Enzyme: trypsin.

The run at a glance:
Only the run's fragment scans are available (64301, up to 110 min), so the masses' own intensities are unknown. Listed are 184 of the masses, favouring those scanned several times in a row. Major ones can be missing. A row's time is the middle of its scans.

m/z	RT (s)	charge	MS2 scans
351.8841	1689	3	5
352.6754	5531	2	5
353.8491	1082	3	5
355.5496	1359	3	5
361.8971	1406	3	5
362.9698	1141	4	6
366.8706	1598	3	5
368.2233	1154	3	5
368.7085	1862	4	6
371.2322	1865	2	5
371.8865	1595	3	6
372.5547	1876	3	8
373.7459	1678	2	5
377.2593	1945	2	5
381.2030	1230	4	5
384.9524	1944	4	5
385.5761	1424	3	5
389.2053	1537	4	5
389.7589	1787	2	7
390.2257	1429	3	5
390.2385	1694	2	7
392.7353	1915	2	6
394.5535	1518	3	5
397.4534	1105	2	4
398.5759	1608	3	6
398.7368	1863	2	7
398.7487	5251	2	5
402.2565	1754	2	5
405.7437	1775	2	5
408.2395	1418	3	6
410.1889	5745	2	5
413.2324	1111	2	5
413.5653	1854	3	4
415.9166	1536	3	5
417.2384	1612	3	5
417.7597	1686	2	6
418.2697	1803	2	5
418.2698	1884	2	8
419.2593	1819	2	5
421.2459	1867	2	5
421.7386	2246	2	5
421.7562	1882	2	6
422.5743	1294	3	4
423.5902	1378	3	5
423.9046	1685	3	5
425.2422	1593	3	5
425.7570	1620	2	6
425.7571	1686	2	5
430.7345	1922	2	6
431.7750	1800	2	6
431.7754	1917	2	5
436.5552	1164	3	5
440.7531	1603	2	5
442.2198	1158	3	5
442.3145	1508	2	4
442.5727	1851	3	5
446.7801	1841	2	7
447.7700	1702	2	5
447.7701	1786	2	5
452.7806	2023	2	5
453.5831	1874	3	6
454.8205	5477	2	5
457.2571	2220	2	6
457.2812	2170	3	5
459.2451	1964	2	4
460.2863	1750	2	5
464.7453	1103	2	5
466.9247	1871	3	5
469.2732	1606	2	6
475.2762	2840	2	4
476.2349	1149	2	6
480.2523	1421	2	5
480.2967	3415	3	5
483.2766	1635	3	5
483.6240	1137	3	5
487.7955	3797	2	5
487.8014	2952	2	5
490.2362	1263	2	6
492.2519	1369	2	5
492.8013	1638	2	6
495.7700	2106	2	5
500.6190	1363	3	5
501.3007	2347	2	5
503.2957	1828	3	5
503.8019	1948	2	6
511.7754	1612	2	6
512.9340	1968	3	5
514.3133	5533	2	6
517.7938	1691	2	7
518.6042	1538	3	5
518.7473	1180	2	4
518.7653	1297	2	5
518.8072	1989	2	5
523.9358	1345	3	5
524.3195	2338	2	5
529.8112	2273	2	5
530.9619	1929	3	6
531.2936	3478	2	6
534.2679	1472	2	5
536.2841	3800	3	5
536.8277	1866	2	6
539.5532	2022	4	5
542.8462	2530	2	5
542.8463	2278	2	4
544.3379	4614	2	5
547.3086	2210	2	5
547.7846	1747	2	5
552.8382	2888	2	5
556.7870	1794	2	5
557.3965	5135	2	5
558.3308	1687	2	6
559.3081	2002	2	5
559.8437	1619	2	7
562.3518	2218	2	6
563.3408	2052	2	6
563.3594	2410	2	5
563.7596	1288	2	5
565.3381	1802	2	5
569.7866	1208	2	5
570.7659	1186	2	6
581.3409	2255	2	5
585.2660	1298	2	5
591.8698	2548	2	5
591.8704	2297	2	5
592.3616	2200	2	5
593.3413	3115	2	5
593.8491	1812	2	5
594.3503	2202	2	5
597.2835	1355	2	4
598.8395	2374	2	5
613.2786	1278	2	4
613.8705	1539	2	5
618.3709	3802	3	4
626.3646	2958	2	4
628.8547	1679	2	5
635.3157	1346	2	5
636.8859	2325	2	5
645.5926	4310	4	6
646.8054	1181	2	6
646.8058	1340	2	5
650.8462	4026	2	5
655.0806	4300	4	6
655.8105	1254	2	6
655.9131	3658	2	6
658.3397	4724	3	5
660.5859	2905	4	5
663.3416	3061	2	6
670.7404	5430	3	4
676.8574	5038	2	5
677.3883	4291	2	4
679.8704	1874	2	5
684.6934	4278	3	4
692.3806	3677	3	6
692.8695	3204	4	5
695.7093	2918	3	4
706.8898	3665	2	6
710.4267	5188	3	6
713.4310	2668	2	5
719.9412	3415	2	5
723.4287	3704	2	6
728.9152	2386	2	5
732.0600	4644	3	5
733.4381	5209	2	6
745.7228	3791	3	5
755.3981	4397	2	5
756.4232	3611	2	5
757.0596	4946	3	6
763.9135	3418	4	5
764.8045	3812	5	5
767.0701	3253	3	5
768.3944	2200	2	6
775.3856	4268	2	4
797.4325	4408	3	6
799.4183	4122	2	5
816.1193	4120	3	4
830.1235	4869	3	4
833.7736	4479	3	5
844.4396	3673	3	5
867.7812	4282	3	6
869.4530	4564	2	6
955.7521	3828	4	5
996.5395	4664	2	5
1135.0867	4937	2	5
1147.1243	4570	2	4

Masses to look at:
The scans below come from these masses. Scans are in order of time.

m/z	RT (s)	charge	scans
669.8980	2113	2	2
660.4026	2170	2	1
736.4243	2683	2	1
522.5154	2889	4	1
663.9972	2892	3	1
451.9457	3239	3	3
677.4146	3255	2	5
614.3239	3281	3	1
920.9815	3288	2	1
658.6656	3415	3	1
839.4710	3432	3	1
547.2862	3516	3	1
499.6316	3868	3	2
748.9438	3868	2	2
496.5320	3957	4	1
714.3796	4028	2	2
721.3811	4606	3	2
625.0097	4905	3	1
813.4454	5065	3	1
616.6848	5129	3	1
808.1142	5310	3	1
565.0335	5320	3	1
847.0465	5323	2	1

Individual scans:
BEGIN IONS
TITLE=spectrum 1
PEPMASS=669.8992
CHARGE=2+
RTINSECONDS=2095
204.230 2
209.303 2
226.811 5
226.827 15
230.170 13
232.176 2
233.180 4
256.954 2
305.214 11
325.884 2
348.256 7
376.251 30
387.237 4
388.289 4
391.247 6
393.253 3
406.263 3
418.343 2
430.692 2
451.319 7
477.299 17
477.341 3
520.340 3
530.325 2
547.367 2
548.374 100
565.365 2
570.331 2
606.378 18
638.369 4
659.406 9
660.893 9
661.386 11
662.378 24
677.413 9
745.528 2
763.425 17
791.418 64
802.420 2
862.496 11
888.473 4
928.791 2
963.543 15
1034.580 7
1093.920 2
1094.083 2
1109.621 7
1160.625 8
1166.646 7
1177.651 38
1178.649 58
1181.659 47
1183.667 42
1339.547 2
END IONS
Interpretation: (tmtpro)-ATANEPK(tmtpro) (95%)
Annotated peaks: y2 = 548.374, b5 = 791.418, b1 = 376.251, b4 = 662.378, a5 = 763.425, b2 = 477.299, y6 = 963.543, prec-NH3++ = 661.386, y5 = 862.496, cleaved tag = 305.214, y3 = 677.413, y3-H2O = 659.406, prec-H2O++ = 660.893, a1 = 348.256, y1 = 451.319, b6 = 888.473, a3 = 520.340, b3-H2O = 530.325

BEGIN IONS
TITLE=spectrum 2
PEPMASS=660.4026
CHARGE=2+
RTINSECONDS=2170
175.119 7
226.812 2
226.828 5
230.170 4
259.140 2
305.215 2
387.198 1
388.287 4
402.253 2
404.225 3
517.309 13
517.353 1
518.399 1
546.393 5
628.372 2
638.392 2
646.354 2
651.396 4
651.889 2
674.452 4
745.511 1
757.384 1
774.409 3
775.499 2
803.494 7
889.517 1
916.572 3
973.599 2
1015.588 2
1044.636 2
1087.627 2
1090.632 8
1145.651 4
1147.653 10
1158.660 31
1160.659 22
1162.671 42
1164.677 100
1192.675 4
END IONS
Interpretation: K(tmtpro)LQELGATR (90%); else (tmtpro)-KLQELGATR (10%)
Positional isomers that this scan does not fully resolve.
Annotated peaks (best match): y5 = 517.309, b4 = 803.494, y1 = 175.119, b2 = 546.393, b3 = 674.452, prec-H2O++ = 651.396, y4 = 404.225, b5 = 916.572, y7 = 774.409, y2-NH3 = 259.140, b7 = 1044.636, y6 = 646.354, prec-NH3++ = 651.889, b6 = 973.599, cleaved tag = 305.215, a4 = 775.499, b4++ = 402.253, y7-NH3 = 757.384, y4-NH3 = 387.198, a2 = 518.399

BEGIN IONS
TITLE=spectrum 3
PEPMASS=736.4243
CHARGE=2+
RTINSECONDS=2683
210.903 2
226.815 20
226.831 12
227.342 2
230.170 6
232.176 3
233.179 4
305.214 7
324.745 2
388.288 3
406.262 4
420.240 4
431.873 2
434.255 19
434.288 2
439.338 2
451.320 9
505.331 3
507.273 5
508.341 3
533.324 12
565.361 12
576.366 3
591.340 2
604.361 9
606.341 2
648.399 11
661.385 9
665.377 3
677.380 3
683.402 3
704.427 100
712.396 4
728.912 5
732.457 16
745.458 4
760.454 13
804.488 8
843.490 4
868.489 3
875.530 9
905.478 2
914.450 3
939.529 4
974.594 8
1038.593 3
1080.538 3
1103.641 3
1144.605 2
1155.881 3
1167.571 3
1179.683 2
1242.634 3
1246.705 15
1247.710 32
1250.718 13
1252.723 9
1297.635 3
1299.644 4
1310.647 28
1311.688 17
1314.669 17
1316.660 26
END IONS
Interpretation: (tmtpro)-EVAGVM(ox)GGK(tmtpro) (99%)
Annotated peaks: prec-CH4SO++ = 704.427, b1 = 434.255, a5 = 732.457, b5 = 760.454, y3 = 565.361, b2 = 533.324, y4-CH4SO = 648.399, b4 = 661.385, b3 = 604.361, y7-CH4SO = 875.530, y1 = 451.320, y6-CH4SO = 804.488, y8-CH4SO = 974.594, cleaved tag = 305.214, b6-CH4SO = 843.490, y4 = 712.396, y7 = 939.529, a1 = 406.262, y8 = 1038.593, y6 = 868.489, y2 = 508.341, a3 = 576.366, a2 = 505.331, y1-NH3 = 434.288

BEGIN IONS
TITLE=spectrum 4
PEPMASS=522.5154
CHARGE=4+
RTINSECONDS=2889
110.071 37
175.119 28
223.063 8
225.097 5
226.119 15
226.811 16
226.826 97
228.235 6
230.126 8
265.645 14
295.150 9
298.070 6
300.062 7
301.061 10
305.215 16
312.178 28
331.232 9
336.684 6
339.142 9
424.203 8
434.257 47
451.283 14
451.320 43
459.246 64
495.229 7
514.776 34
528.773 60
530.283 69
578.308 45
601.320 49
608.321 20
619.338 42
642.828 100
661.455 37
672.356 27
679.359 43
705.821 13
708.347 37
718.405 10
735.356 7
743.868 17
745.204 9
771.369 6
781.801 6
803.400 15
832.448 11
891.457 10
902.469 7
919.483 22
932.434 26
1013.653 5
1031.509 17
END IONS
Interpretation: (tmtpro)-EQGVNSHVEMAAAFHR (99%)
Annotated peaks: b9++ = 642.828, y4 = 530.283, y3 = 459.246, b7++ = 528.773, y5 = 601.320, b1 = 434.257, b8++ = 578.308, b3 = 619.338, b10++ = 708.347, H immonium = 110.071, y1 = 175.119, y2 = 312.178, y6 = 672.356, y8 = 932.434, b6 = 919.483, b11++ = 743.868, y9 = 1031.509, cleaved tag = 305.215, y7 = 803.400, y4++ = 265.645, b5 = 832.448, b4 = 718.405, y2-NH3 = 295.150, int. NSH = 339.142, y3++ = 230.126, b11-NH3++ = 735.356, y6++ = 336.684, int. SH = 225.097

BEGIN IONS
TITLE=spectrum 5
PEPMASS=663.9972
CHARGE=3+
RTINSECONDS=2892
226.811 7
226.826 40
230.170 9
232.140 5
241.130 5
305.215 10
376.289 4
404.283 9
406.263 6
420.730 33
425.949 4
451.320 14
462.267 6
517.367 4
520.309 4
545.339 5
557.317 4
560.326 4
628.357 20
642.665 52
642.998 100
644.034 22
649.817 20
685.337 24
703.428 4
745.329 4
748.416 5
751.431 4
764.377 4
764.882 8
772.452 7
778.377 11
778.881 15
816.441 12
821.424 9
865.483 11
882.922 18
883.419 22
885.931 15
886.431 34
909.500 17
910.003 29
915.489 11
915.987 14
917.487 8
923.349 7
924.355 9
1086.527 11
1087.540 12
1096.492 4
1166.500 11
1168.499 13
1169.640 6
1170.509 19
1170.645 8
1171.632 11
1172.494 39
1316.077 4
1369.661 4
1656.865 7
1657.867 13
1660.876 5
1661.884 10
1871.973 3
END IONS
Interpretation: (tmtpro)-TRYDQQSDAWIM(ox)R (90%)
Annotated peaks: prec-CH4SO+++ iso1 = 642.998, prec-CH4SO+++ = 642.665, b4++ = 420.730, b9++ = 685.337, b8++ = 649.817, y5-CH4SO = 628.357, b10++ iso1 = 778.881, y9-CH4SO iso1 = 1087.540, y9-CH4SO = 1086.527, b10++ = 778.377, cleaved tag = 305.215, b1 = 406.263, b2-NH3 = 545.339, b9 = 1369.661, y4-CH4SO = 557.317

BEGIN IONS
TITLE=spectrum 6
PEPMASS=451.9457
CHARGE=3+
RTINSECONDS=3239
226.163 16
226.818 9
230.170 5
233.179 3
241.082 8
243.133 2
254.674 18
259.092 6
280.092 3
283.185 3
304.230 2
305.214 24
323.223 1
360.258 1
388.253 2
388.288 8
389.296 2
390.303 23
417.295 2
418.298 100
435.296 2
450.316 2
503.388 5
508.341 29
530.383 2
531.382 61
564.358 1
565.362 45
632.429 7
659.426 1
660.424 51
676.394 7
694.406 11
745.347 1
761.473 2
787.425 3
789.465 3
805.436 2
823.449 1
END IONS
Interpretation: (tmtpro)-IIEEGGK(tmtpro) (99%)
Annotated peaks: b1 = 418.298, b2 = 531.382, b3 = 660.424, y3 = 565.362, y2 = 508.341, cleaved tag = 305.214, a1 = 390.303, y2++ = 254.674, y1++ = 226.163, y4 = 694.406, int. EE-H2O = 241.082, a3 = 632.429, y4-H2O = 676.394, int. EE = 259.092, a2 = 503.388, b4 = 789.465, y3++ = 283.185, y5-H2O = 805.436, int. IE = 243.133, a4 = 761.473, y5 = 823.449

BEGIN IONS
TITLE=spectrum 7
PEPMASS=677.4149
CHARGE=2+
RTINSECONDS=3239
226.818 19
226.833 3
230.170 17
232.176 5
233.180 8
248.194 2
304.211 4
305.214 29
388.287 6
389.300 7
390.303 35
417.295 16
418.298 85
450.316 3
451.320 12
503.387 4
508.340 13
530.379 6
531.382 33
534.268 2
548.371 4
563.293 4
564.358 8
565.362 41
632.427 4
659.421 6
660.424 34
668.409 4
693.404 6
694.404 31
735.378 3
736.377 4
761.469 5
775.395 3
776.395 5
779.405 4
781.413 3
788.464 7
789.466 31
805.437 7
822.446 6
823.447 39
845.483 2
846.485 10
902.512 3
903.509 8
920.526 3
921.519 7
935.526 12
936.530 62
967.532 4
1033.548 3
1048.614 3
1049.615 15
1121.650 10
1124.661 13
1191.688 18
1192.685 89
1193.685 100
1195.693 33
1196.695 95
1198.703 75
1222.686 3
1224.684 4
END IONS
Same neutral mass as scan 6, in a different charge state and at about the same time. Shared peaks include scan 6's b1, b2, b3, b4, y2, y3, y4 and y5.
Interpretation: (tmtpro)-IIEEGGK(tmtpro) (99%)
Annotated peaks: b1 = 418.298, y6 = 936.530, y3 = 565.362, y5 = 823.447, a1 = 390.303, b3 = 660.424, b2 = 531.382, b4 = 789.466, y4 = 694.404, cleaved tag = 305.214, y2 = 508.340, y1 = 451.320, b5 = 846.485, b6 = 903.509, y5-H2O = 805.437, a4 = 761.469, a2 = 503.387, a3 = 632.427, prec-H2O++ = 668.409

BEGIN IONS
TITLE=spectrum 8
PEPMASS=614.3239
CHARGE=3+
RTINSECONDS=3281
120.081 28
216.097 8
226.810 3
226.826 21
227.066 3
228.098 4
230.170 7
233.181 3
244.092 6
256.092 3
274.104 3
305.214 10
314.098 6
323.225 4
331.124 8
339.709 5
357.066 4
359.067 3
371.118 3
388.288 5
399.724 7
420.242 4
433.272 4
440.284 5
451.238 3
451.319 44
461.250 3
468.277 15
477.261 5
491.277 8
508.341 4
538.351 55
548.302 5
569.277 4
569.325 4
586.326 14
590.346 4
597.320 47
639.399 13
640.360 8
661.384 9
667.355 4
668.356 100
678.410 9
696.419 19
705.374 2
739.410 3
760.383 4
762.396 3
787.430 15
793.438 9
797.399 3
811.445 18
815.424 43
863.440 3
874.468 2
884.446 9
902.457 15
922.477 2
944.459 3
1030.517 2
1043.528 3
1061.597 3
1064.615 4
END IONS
Interpretation: (tmtpro)-YEAFSQDGTSK(tmtpro) (99%)
Annotated peaks: b3 = 668.356, y2 = 538.351, b2 = 597.320, y1 = 451.319, b4 = 815.424, F immonium = 120.081, y4 = 696.419, y5 = 811.445, a4 = 787.430, b5 = 902.457, b1 = 468.277, y3 = 639.399, cleaved tag = 305.214, b5-H2O = 884.446, y5-H2O = 793.438, y4-H2O = 678.410, a3 = 640.360, int. SQ = 216.097, int. SQD = 331.124, int. QD = 244.092, y4-H2O++ = 339.709, a1 = 440.284, a2 = 569.325, int. DGT = 274.104, y6-H2O++ = 461.250, int. DGT-H2O = 256.092, y6-NH3 = 922.477, b6 = 1030.517

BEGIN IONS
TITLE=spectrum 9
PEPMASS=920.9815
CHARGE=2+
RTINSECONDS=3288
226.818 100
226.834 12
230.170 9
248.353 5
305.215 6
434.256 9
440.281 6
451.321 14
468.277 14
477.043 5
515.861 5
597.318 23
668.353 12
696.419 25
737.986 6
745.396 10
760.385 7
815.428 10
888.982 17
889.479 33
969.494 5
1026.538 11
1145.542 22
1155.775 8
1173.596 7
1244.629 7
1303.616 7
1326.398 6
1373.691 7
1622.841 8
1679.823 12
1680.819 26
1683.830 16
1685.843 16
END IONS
The same neutral mass as scan 8, at another charge and at about the same time. The peaks in common include that scan's b1, b2, b3, b4, y1 and y4.
Interpretation: (tmtpro)-YEAFSQDGTSK(tmtpro) (99%)
Annotated peaks: y4 = 696.419, b2 = 597.318, b7 = 1145.542, y1 = 451.321, b1 = 468.277, b3 = 668.353, y7 = 1026.538, b4 = 815.428, b9 = 1303.616, y9 = 1244.629, y8 = 1173.596, y10 = 1373.691, a1 = 440.281, cleaved tag = 305.215

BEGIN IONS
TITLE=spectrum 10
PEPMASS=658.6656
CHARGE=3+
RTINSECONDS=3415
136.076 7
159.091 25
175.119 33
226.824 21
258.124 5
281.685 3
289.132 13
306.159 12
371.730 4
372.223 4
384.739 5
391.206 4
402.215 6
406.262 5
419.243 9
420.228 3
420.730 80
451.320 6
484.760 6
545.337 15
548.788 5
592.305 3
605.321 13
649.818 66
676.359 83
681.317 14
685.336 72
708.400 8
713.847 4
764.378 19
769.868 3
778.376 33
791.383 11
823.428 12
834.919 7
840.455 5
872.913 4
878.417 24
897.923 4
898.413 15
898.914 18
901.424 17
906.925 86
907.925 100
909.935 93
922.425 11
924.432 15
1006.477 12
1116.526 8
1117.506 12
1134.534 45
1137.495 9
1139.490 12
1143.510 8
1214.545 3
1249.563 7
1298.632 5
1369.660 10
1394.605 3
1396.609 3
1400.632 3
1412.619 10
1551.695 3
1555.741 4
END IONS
Compared with scan 5, the neutral mass is about 15.99 Da lighter. Recurring here: that scan's b1, b4++, b8++, b9, b9++ and b10++.
Interpretation: (tmtpro)-TRYDQQSDAWIMR (99%)
Annotated peaks: y5 = 676.359, b4++ = 420.730, b9++ = 685.336, b8++ = 649.818, y9 = 1134.534, b10++ = 778.376, y1 = 175.119, W immonium = 159.091, y7 = 878.417, b2-NH3 = 545.337, y2-NH3 = 289.132, y4 = 605.321, y9-NH3 = 1117.506, y8 = 1006.477, y2 = 306.159, b4-NH3 = 823.428, y6 = 791.383, y11 = 1412.619, b9 = 1369.660, y3 = 419.243, b3-NH3 = 708.400, y9-H2O = 1116.526, b11++ = 834.919, y10 = 1249.563, Y immonium = 136.076, y3-NH3 = 402.215, b5++ = 484.760, int. AW = 258.124, b1 = 406.262, b6++ = 548.788, b8 = 1298.632, b4 = 840.455, b10 = 1555.741, y12-NH3 = 1551.695, b2++ = 281.685, y11-H2O = 1394.605, b10-NH3++ = 769.868, b7++ = 592.305

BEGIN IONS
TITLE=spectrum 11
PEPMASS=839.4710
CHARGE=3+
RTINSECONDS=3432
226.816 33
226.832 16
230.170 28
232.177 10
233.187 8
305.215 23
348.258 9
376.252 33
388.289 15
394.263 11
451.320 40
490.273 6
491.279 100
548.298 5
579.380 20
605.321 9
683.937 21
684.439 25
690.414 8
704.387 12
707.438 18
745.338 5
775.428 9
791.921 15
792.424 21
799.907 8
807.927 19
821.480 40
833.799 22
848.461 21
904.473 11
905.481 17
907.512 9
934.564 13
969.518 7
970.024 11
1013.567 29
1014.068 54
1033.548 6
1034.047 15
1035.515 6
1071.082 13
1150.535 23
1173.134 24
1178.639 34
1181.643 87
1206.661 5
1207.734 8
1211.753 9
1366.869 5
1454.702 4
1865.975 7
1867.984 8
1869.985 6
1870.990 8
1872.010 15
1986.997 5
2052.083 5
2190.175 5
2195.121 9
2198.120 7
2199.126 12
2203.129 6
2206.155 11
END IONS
Interpretation: (tmtpro)-AN(deam)GGVAEMDK(tmtpro)INQQK(tmtpro) (99%)
Annotated peaks: b2 = 491.279, y13++ iso1 = 1014.068, y4 = 821.480, y1 = 451.320, b1 = 376.252, y13++ = 1013.567, y6++ iso1 = 684.439, b9 = 1150.535, cleaved tag = 305.215, prec-NH3+++ = 833.799, y6++ = 683.937, b11++ = 848.461, b10++ iso1 = 792.424, y2 = 579.380, y3 = 707.438, b12++ = 905.481, b10++ = 791.921, b14++ iso1 = 1034.047, y14++ = 1071.082, y5 = 934.564, b5 = 704.387, b7 = 904.473, b13++ iso1 = 970.024, a1 = 348.258, b6 = 775.428, b4 = 605.321, y3-NH3 = 690.414, b13++ = 969.518, b8 = 1035.515, b14++ = 1033.548, b3 = 548.298, y6 = 1366.869

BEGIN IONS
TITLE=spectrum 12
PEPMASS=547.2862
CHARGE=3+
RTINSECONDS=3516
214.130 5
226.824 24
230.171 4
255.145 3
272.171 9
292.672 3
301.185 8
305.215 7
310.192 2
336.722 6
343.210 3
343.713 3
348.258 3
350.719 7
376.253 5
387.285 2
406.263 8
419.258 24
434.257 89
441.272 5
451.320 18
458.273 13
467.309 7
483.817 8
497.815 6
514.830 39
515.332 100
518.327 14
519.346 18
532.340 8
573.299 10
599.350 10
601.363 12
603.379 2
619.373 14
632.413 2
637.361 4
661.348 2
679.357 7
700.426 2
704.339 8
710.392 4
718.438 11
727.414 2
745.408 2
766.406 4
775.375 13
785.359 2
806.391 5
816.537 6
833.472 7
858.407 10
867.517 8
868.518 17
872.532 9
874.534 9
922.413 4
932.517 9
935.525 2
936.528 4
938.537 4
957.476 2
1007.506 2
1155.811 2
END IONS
Interpretation: (tmtpro)-NVTVM(ox)AMDSVPR (99%)
Annotated peaks: b1 = 419.258, b2 = 518.327, b3 = 619.373, y7 = 775.375, y4 = 458.273, b3-H2O = 601.363, b4 = 718.438, y5 = 573.299, y2 = 272.171, y6 = 704.339, cleaved tag = 305.215, y8 = 922.413, y2-NH3 = 255.145, b4-H2O = 700.426, y9-CH4SO = 957.476

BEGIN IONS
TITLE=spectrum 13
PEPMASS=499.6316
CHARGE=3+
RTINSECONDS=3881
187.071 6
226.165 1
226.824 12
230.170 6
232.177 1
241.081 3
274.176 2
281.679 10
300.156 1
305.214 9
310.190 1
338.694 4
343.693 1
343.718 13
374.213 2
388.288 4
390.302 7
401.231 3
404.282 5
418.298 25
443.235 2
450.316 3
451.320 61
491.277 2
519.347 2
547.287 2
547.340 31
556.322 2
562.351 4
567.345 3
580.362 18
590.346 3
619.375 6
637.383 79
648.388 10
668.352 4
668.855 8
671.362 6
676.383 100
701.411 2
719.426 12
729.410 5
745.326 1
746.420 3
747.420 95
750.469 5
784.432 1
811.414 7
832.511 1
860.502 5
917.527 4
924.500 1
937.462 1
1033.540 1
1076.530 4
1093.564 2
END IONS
Interpretation: (tmtpro)-IEEALGEK(tmtpro) (99%)
Annotated peaks: b3 = 676.383, b4 = 747.420, y3 = 637.383, y1 = 451.320, b2 = 547.340, b1 = 418.298, y2 = 580.362, a4 = 719.426, a3 = 648.388, y2-H2O++ = 281.679, cleaved tag = 305.214, a1 = 390.302, int. GE = 187.071, y3-H2O = 619.375, b4-H2O = 729.410, y4 = 750.469, b5 = 860.502, y2-H2O = 562.351, b6 = 917.527, a2 = 519.347, y3-H2O++ = 310.190, y1++ = 226.165, a5 = 832.511, int. LGE = 300.156

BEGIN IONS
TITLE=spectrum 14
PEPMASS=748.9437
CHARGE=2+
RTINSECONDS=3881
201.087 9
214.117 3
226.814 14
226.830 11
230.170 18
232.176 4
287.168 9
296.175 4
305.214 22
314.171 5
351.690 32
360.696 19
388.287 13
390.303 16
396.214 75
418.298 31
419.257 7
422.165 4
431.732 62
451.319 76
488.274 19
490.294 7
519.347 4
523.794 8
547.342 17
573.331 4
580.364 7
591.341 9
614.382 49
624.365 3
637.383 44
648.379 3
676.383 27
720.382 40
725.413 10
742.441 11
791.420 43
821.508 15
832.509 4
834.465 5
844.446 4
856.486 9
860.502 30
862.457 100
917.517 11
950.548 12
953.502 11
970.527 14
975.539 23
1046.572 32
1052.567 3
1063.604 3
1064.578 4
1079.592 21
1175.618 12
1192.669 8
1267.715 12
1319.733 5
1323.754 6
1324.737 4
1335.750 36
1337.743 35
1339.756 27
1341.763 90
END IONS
Same neutral mass as scan 13, at another charge and at about the same time. Shared peaks include that scan's b1, b2, b3, b5, b6, y1, y2 and y3.
Interpretation: (tmtpro)-IEEALGEK(tmtpro) (99%)
Annotated peaks: y1 = 451.319, y3 = 637.383, b7 = 1046.572, b1 = 418.298, b5 = 860.502, b3 = 676.383, cleaved tag = 305.214, y7 = 1079.592, b2 = 547.342, a1 = 390.303, y5 = 821.508, y6 = 950.548, b6 = 917.517, y2 = 580.364, int. EAL = 314.171, a5 = 832.509, a2 = 519.347
Probable second peptide in the scan: (tmtpro)-NATEAALAEVNNQYK(tmtpro)/3 at m/z 748.74, with b2 = 490.294, b3 = 591.341, y2 = 614.382, b4 = 720.382, y3 = 742.441, b5 = 791.420, y4 = 856.486, b6 = 862.457, y5 = 970.527, b7 = 975.539, b9 = 1175.618

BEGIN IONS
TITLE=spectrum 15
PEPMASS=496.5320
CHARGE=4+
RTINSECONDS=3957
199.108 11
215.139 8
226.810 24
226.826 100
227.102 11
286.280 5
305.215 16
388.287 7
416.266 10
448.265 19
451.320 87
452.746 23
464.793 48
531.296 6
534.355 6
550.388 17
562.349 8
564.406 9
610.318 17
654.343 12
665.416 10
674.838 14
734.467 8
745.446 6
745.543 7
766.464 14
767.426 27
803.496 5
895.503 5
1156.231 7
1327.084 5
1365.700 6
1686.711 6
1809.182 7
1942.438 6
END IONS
Interpretation: (tmtpro)-GYEIHISDEALK(tmtpro) (99%)
Annotated peaks: y1 = 451.320, b4 = 767.426, b5++ = 452.746, b8++ = 610.318, cleaved tag = 305.215, b9++ = 674.838, b3 = 654.343, y2 = 564.406

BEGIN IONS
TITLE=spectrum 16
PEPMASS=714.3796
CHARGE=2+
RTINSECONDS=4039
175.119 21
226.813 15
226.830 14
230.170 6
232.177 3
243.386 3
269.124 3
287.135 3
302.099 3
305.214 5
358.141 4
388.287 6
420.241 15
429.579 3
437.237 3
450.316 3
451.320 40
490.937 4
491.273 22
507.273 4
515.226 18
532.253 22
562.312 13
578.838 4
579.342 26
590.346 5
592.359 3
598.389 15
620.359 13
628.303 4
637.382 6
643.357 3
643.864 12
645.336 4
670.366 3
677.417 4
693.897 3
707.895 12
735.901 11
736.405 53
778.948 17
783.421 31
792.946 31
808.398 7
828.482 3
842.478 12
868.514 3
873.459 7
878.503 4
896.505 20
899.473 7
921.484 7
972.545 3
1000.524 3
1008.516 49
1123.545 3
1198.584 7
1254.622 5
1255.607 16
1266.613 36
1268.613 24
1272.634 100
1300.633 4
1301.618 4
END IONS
Interpretation: (tmtpro)-DSIYIPMER (99%)
Annotated peaks: y8 = 1008.516, b4 = 783.421, y4 = 532.253, y1 = 175.119, b5 = 896.505, y4-NH3 = 515.226, b1 = 420.241, b3 = 620.359, y7 = 921.484, y6 = 808.398, cleaved tag = 305.214, b2 = 507.273, int. PME = 358.141, y5 = 645.336, y2-NH3 = 287.135, a3 = 592.359, a5 = 868.514

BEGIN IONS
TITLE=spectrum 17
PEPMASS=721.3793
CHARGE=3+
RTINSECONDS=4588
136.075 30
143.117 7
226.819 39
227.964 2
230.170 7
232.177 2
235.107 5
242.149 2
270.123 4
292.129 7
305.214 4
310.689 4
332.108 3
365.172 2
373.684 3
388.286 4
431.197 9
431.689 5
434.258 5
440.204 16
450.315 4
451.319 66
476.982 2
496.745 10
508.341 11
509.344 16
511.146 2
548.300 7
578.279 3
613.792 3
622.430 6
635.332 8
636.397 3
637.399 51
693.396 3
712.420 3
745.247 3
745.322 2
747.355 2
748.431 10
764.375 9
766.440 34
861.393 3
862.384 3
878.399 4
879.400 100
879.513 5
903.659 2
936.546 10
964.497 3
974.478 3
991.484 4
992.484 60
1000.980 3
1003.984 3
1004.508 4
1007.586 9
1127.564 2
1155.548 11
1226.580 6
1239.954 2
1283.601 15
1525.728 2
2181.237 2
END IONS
Interpretation: (tmtpro)-ENSEDIYAGIEWK(tmtpro) (99%)
Annotated peaks: b5 = 879.400, y1 = 451.319, b6 = 992.484, y2 = 637.399, y3 = 766.440, Y immonium = 136.075, b9 = 1283.601, b7 = 1155.548, y5 = 936.546, y3-H2O = 748.431, y6 = 1007.586, b4 = 764.375, b3 = 635.332, int. YAG = 292.129, b2 = 548.300, b8 = 1226.580, b1 = 434.258, int. YA = 235.107, y2-NH3++ = 310.689, cleaved tag = 305.214, b5-H2O = 861.393, int. SED = 332.108, b6-H2O = 974.478, b11 = 1525.728, int. AGI = 242.149

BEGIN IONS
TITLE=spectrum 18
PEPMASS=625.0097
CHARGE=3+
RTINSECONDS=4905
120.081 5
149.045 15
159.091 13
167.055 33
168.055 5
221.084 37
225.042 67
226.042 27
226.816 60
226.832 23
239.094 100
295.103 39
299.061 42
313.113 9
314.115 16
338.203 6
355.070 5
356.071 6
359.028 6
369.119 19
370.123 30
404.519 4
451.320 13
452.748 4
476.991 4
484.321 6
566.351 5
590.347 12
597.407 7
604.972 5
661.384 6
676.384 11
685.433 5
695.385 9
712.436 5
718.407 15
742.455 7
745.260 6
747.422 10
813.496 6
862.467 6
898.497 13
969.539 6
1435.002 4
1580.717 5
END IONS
Interpretation: (tmtpro)-EGVAGWAGEN(deam)LPLVR (90%)
Annotated peaks: b5 = 718.407, y8 = 898.497, W immonium = 159.091, b3 = 590.347, y5 = 597.407, y9 = 969.539, y4 = 484.321, b4 = 661.384, y6 = 712.436

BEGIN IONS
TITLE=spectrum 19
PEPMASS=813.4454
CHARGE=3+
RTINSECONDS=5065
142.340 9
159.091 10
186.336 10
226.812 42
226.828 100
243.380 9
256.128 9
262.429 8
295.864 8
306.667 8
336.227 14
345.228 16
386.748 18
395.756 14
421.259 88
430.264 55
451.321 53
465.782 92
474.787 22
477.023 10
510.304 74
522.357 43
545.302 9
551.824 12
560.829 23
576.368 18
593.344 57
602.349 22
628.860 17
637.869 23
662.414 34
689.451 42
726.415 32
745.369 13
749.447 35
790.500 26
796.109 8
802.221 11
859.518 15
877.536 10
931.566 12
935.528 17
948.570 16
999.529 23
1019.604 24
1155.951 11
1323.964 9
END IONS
Interpretation: (tmtpro)-GITITSAATTAFWSGM(ox)AK(tmtpro) (99%)
Annotated peaks: y1 = 451.321, y2 = 522.357, b4 = 689.451, y5-CH4SO = 749.447, y4-CH4SO = 662.414, y4 = 726.415, b5 = 790.500, b8 = 1019.604, y6 = 999.529, b3 = 576.368, y6-CH4SO = 935.528, b7 = 948.570, b6-H2O = 859.518, W immonium = 159.091, b6 = 877.536

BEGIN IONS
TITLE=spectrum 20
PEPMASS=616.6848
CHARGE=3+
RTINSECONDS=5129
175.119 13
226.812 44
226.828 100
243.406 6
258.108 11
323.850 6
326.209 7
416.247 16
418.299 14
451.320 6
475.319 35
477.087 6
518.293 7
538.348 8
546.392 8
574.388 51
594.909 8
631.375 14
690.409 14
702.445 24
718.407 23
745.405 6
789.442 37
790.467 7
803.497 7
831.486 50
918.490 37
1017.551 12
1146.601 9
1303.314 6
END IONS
Interpretation: (tmtpro)-LGVQEVEASIETLR (99%)
Annotated peaks: b3 = 574.388, b5 = 831.486, y8 = 918.490, y7 = 789.442, b2 = 475.319, b4 = 702.445, y6 = 718.407, b1 = 418.299, y5 = 631.375, y1 = 175.119, y9 = 1017.551, int. QE = 258.108, y10 = 1146.601, a3 = 546.392, y4 = 518.293, a5 = 803.497

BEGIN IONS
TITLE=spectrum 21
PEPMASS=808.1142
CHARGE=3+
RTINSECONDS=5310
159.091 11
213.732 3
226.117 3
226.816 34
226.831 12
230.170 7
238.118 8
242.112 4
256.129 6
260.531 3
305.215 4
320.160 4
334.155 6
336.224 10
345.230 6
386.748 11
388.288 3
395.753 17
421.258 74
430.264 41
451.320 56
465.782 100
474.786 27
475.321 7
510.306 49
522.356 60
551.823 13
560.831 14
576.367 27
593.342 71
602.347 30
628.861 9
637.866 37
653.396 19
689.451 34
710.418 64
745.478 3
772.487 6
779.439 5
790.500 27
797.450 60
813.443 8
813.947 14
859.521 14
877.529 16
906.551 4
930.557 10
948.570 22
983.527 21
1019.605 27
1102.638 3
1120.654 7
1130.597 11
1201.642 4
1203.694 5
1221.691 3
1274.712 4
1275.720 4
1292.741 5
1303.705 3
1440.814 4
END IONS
Relative to scan 19, this peptide measures about 15.99 Da lighter. The peaks in common include that scan's b3, b4, b5, b6, b7, b8, y1 and y2. Shifted by that mass: that scan's y4 to 710.418, y6 to 983.527.
Interpretation: (tmtpro)-GITITSAATTAFWSGMAK(tmtpro) (99%)
Annotated peaks: y4 = 710.418, y5 = 797.450, y2 = 522.356, y1 = 451.320, b4 = 689.451, b5 = 790.500, b8 = 1019.605, b3 = 576.367, b7 = 948.570, y6 = 983.527, y3 = 653.396, b6 = 877.529, b6-H2O = 859.521, W immonium = 159.091, y7 = 1130.597, b7-H2O = 930.557, b9 = 1120.654, b2 = 475.321, int. FW = 334.155, b5-H2O = 772.487, b11 = 1292.741, b10-H2O = 1203.694, y5-H2O = 779.439, cleaved tag = 305.215, int. TAF = 320.160, y8 = 1201.642, b9-H2O = 1102.638, b10 = 1221.691

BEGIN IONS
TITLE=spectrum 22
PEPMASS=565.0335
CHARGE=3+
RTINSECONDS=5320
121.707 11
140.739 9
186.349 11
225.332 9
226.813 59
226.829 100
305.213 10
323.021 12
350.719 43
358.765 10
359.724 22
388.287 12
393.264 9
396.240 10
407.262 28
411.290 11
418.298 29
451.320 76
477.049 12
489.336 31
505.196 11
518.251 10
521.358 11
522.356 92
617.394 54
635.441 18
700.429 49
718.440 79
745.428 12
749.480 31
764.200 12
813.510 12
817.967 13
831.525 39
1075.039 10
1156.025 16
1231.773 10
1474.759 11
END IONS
Interpretation: (tmtpro)-IAQTLLNLAK(tmtpro) (99%)
Annotated peaks: y2 = 522.356, b4 = 718.440, y1 = 451.320, b3 = 617.394, b4-H2O = 700.429, b5 = 831.525, y4 = 749.480, b2 = 489.336, b1 = 418.298, y3 = 635.441, b5-H2O = 813.510, cleaved tag = 305.213

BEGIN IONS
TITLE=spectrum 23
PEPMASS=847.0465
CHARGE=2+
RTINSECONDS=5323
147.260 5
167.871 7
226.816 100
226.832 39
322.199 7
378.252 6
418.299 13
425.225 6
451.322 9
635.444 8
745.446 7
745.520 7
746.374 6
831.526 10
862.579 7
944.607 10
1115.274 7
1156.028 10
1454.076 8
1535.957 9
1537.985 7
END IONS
The same neutral mass as scan 22, in a different charge state and at about the same time. Recurring here: scan 22's b1, b5, y1 and y3.
Interpretation: (tmtpro)-IAQTLLNLAK(tmtpro) (99%)
Annotated peaks: b1 = 418.299, b6 = 944.607, b5 = 831.526, y1 = 451.322, y3 = 635.444, y5 = 862.579

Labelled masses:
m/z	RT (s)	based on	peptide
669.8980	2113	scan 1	(tmtpro)-ATANEPK(tmtpro)
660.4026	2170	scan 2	K(tmtpro)LQELGATR (site uncertain)
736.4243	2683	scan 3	(tmtpro)-EVAGVM(ox)GGK(tmtpro)
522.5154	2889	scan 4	(tmtpro)-EQGVNSHVEMAAAFHR
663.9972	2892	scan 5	(tmtpro)-TRYDQQSDAWIM(ox)R
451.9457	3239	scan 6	(tmtpro)-IIEEGGK(tmtpro)
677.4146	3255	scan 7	(tmtpro)-IIEEGGK(tmtpro)
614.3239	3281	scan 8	(tmtpro)-YEAFSQDGTSK(tmtpro)
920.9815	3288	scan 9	(tmtpro)-YEAFSQDGTSK(tmtpro)
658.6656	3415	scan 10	(tmtpro)-TRYDQQSDAWIMR
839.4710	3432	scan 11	(tmtpro)-AN(deam)GGVAEMDK(tmtpro)INQQK(tmtpro)
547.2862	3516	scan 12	(tmtpro)-NVTVM(ox)AMDSVPR
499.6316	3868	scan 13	(tmtpro)-IEEALGEK(tmtpro)
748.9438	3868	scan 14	(tmtpro)-IEEALGEK(tmtpro)
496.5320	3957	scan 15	(tmtpro)-GYEIHISDEALK(tmtpro)
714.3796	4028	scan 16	(tmtpro)-DSIYIPMER
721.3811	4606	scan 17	(tmtpro)-ENSEDIYAGIEWK(tmtpro)
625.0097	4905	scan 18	(tmtpro)-EGVAGWAGEN(deam)LPLVR
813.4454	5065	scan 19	(tmtpro)-GITITSAATTAFWSGM(ox)AK(tmtpro)
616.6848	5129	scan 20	(tmtpro)-LGVQEVEASIETLR
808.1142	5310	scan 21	(tmtpro)-GITITSAATTAFWSGMAK(tmtpro)
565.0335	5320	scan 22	(tmtpro)-IAQTLLNLAK(tmtpro)
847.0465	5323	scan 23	(tmtpro)-IAQTLLNLAK(tmtpro)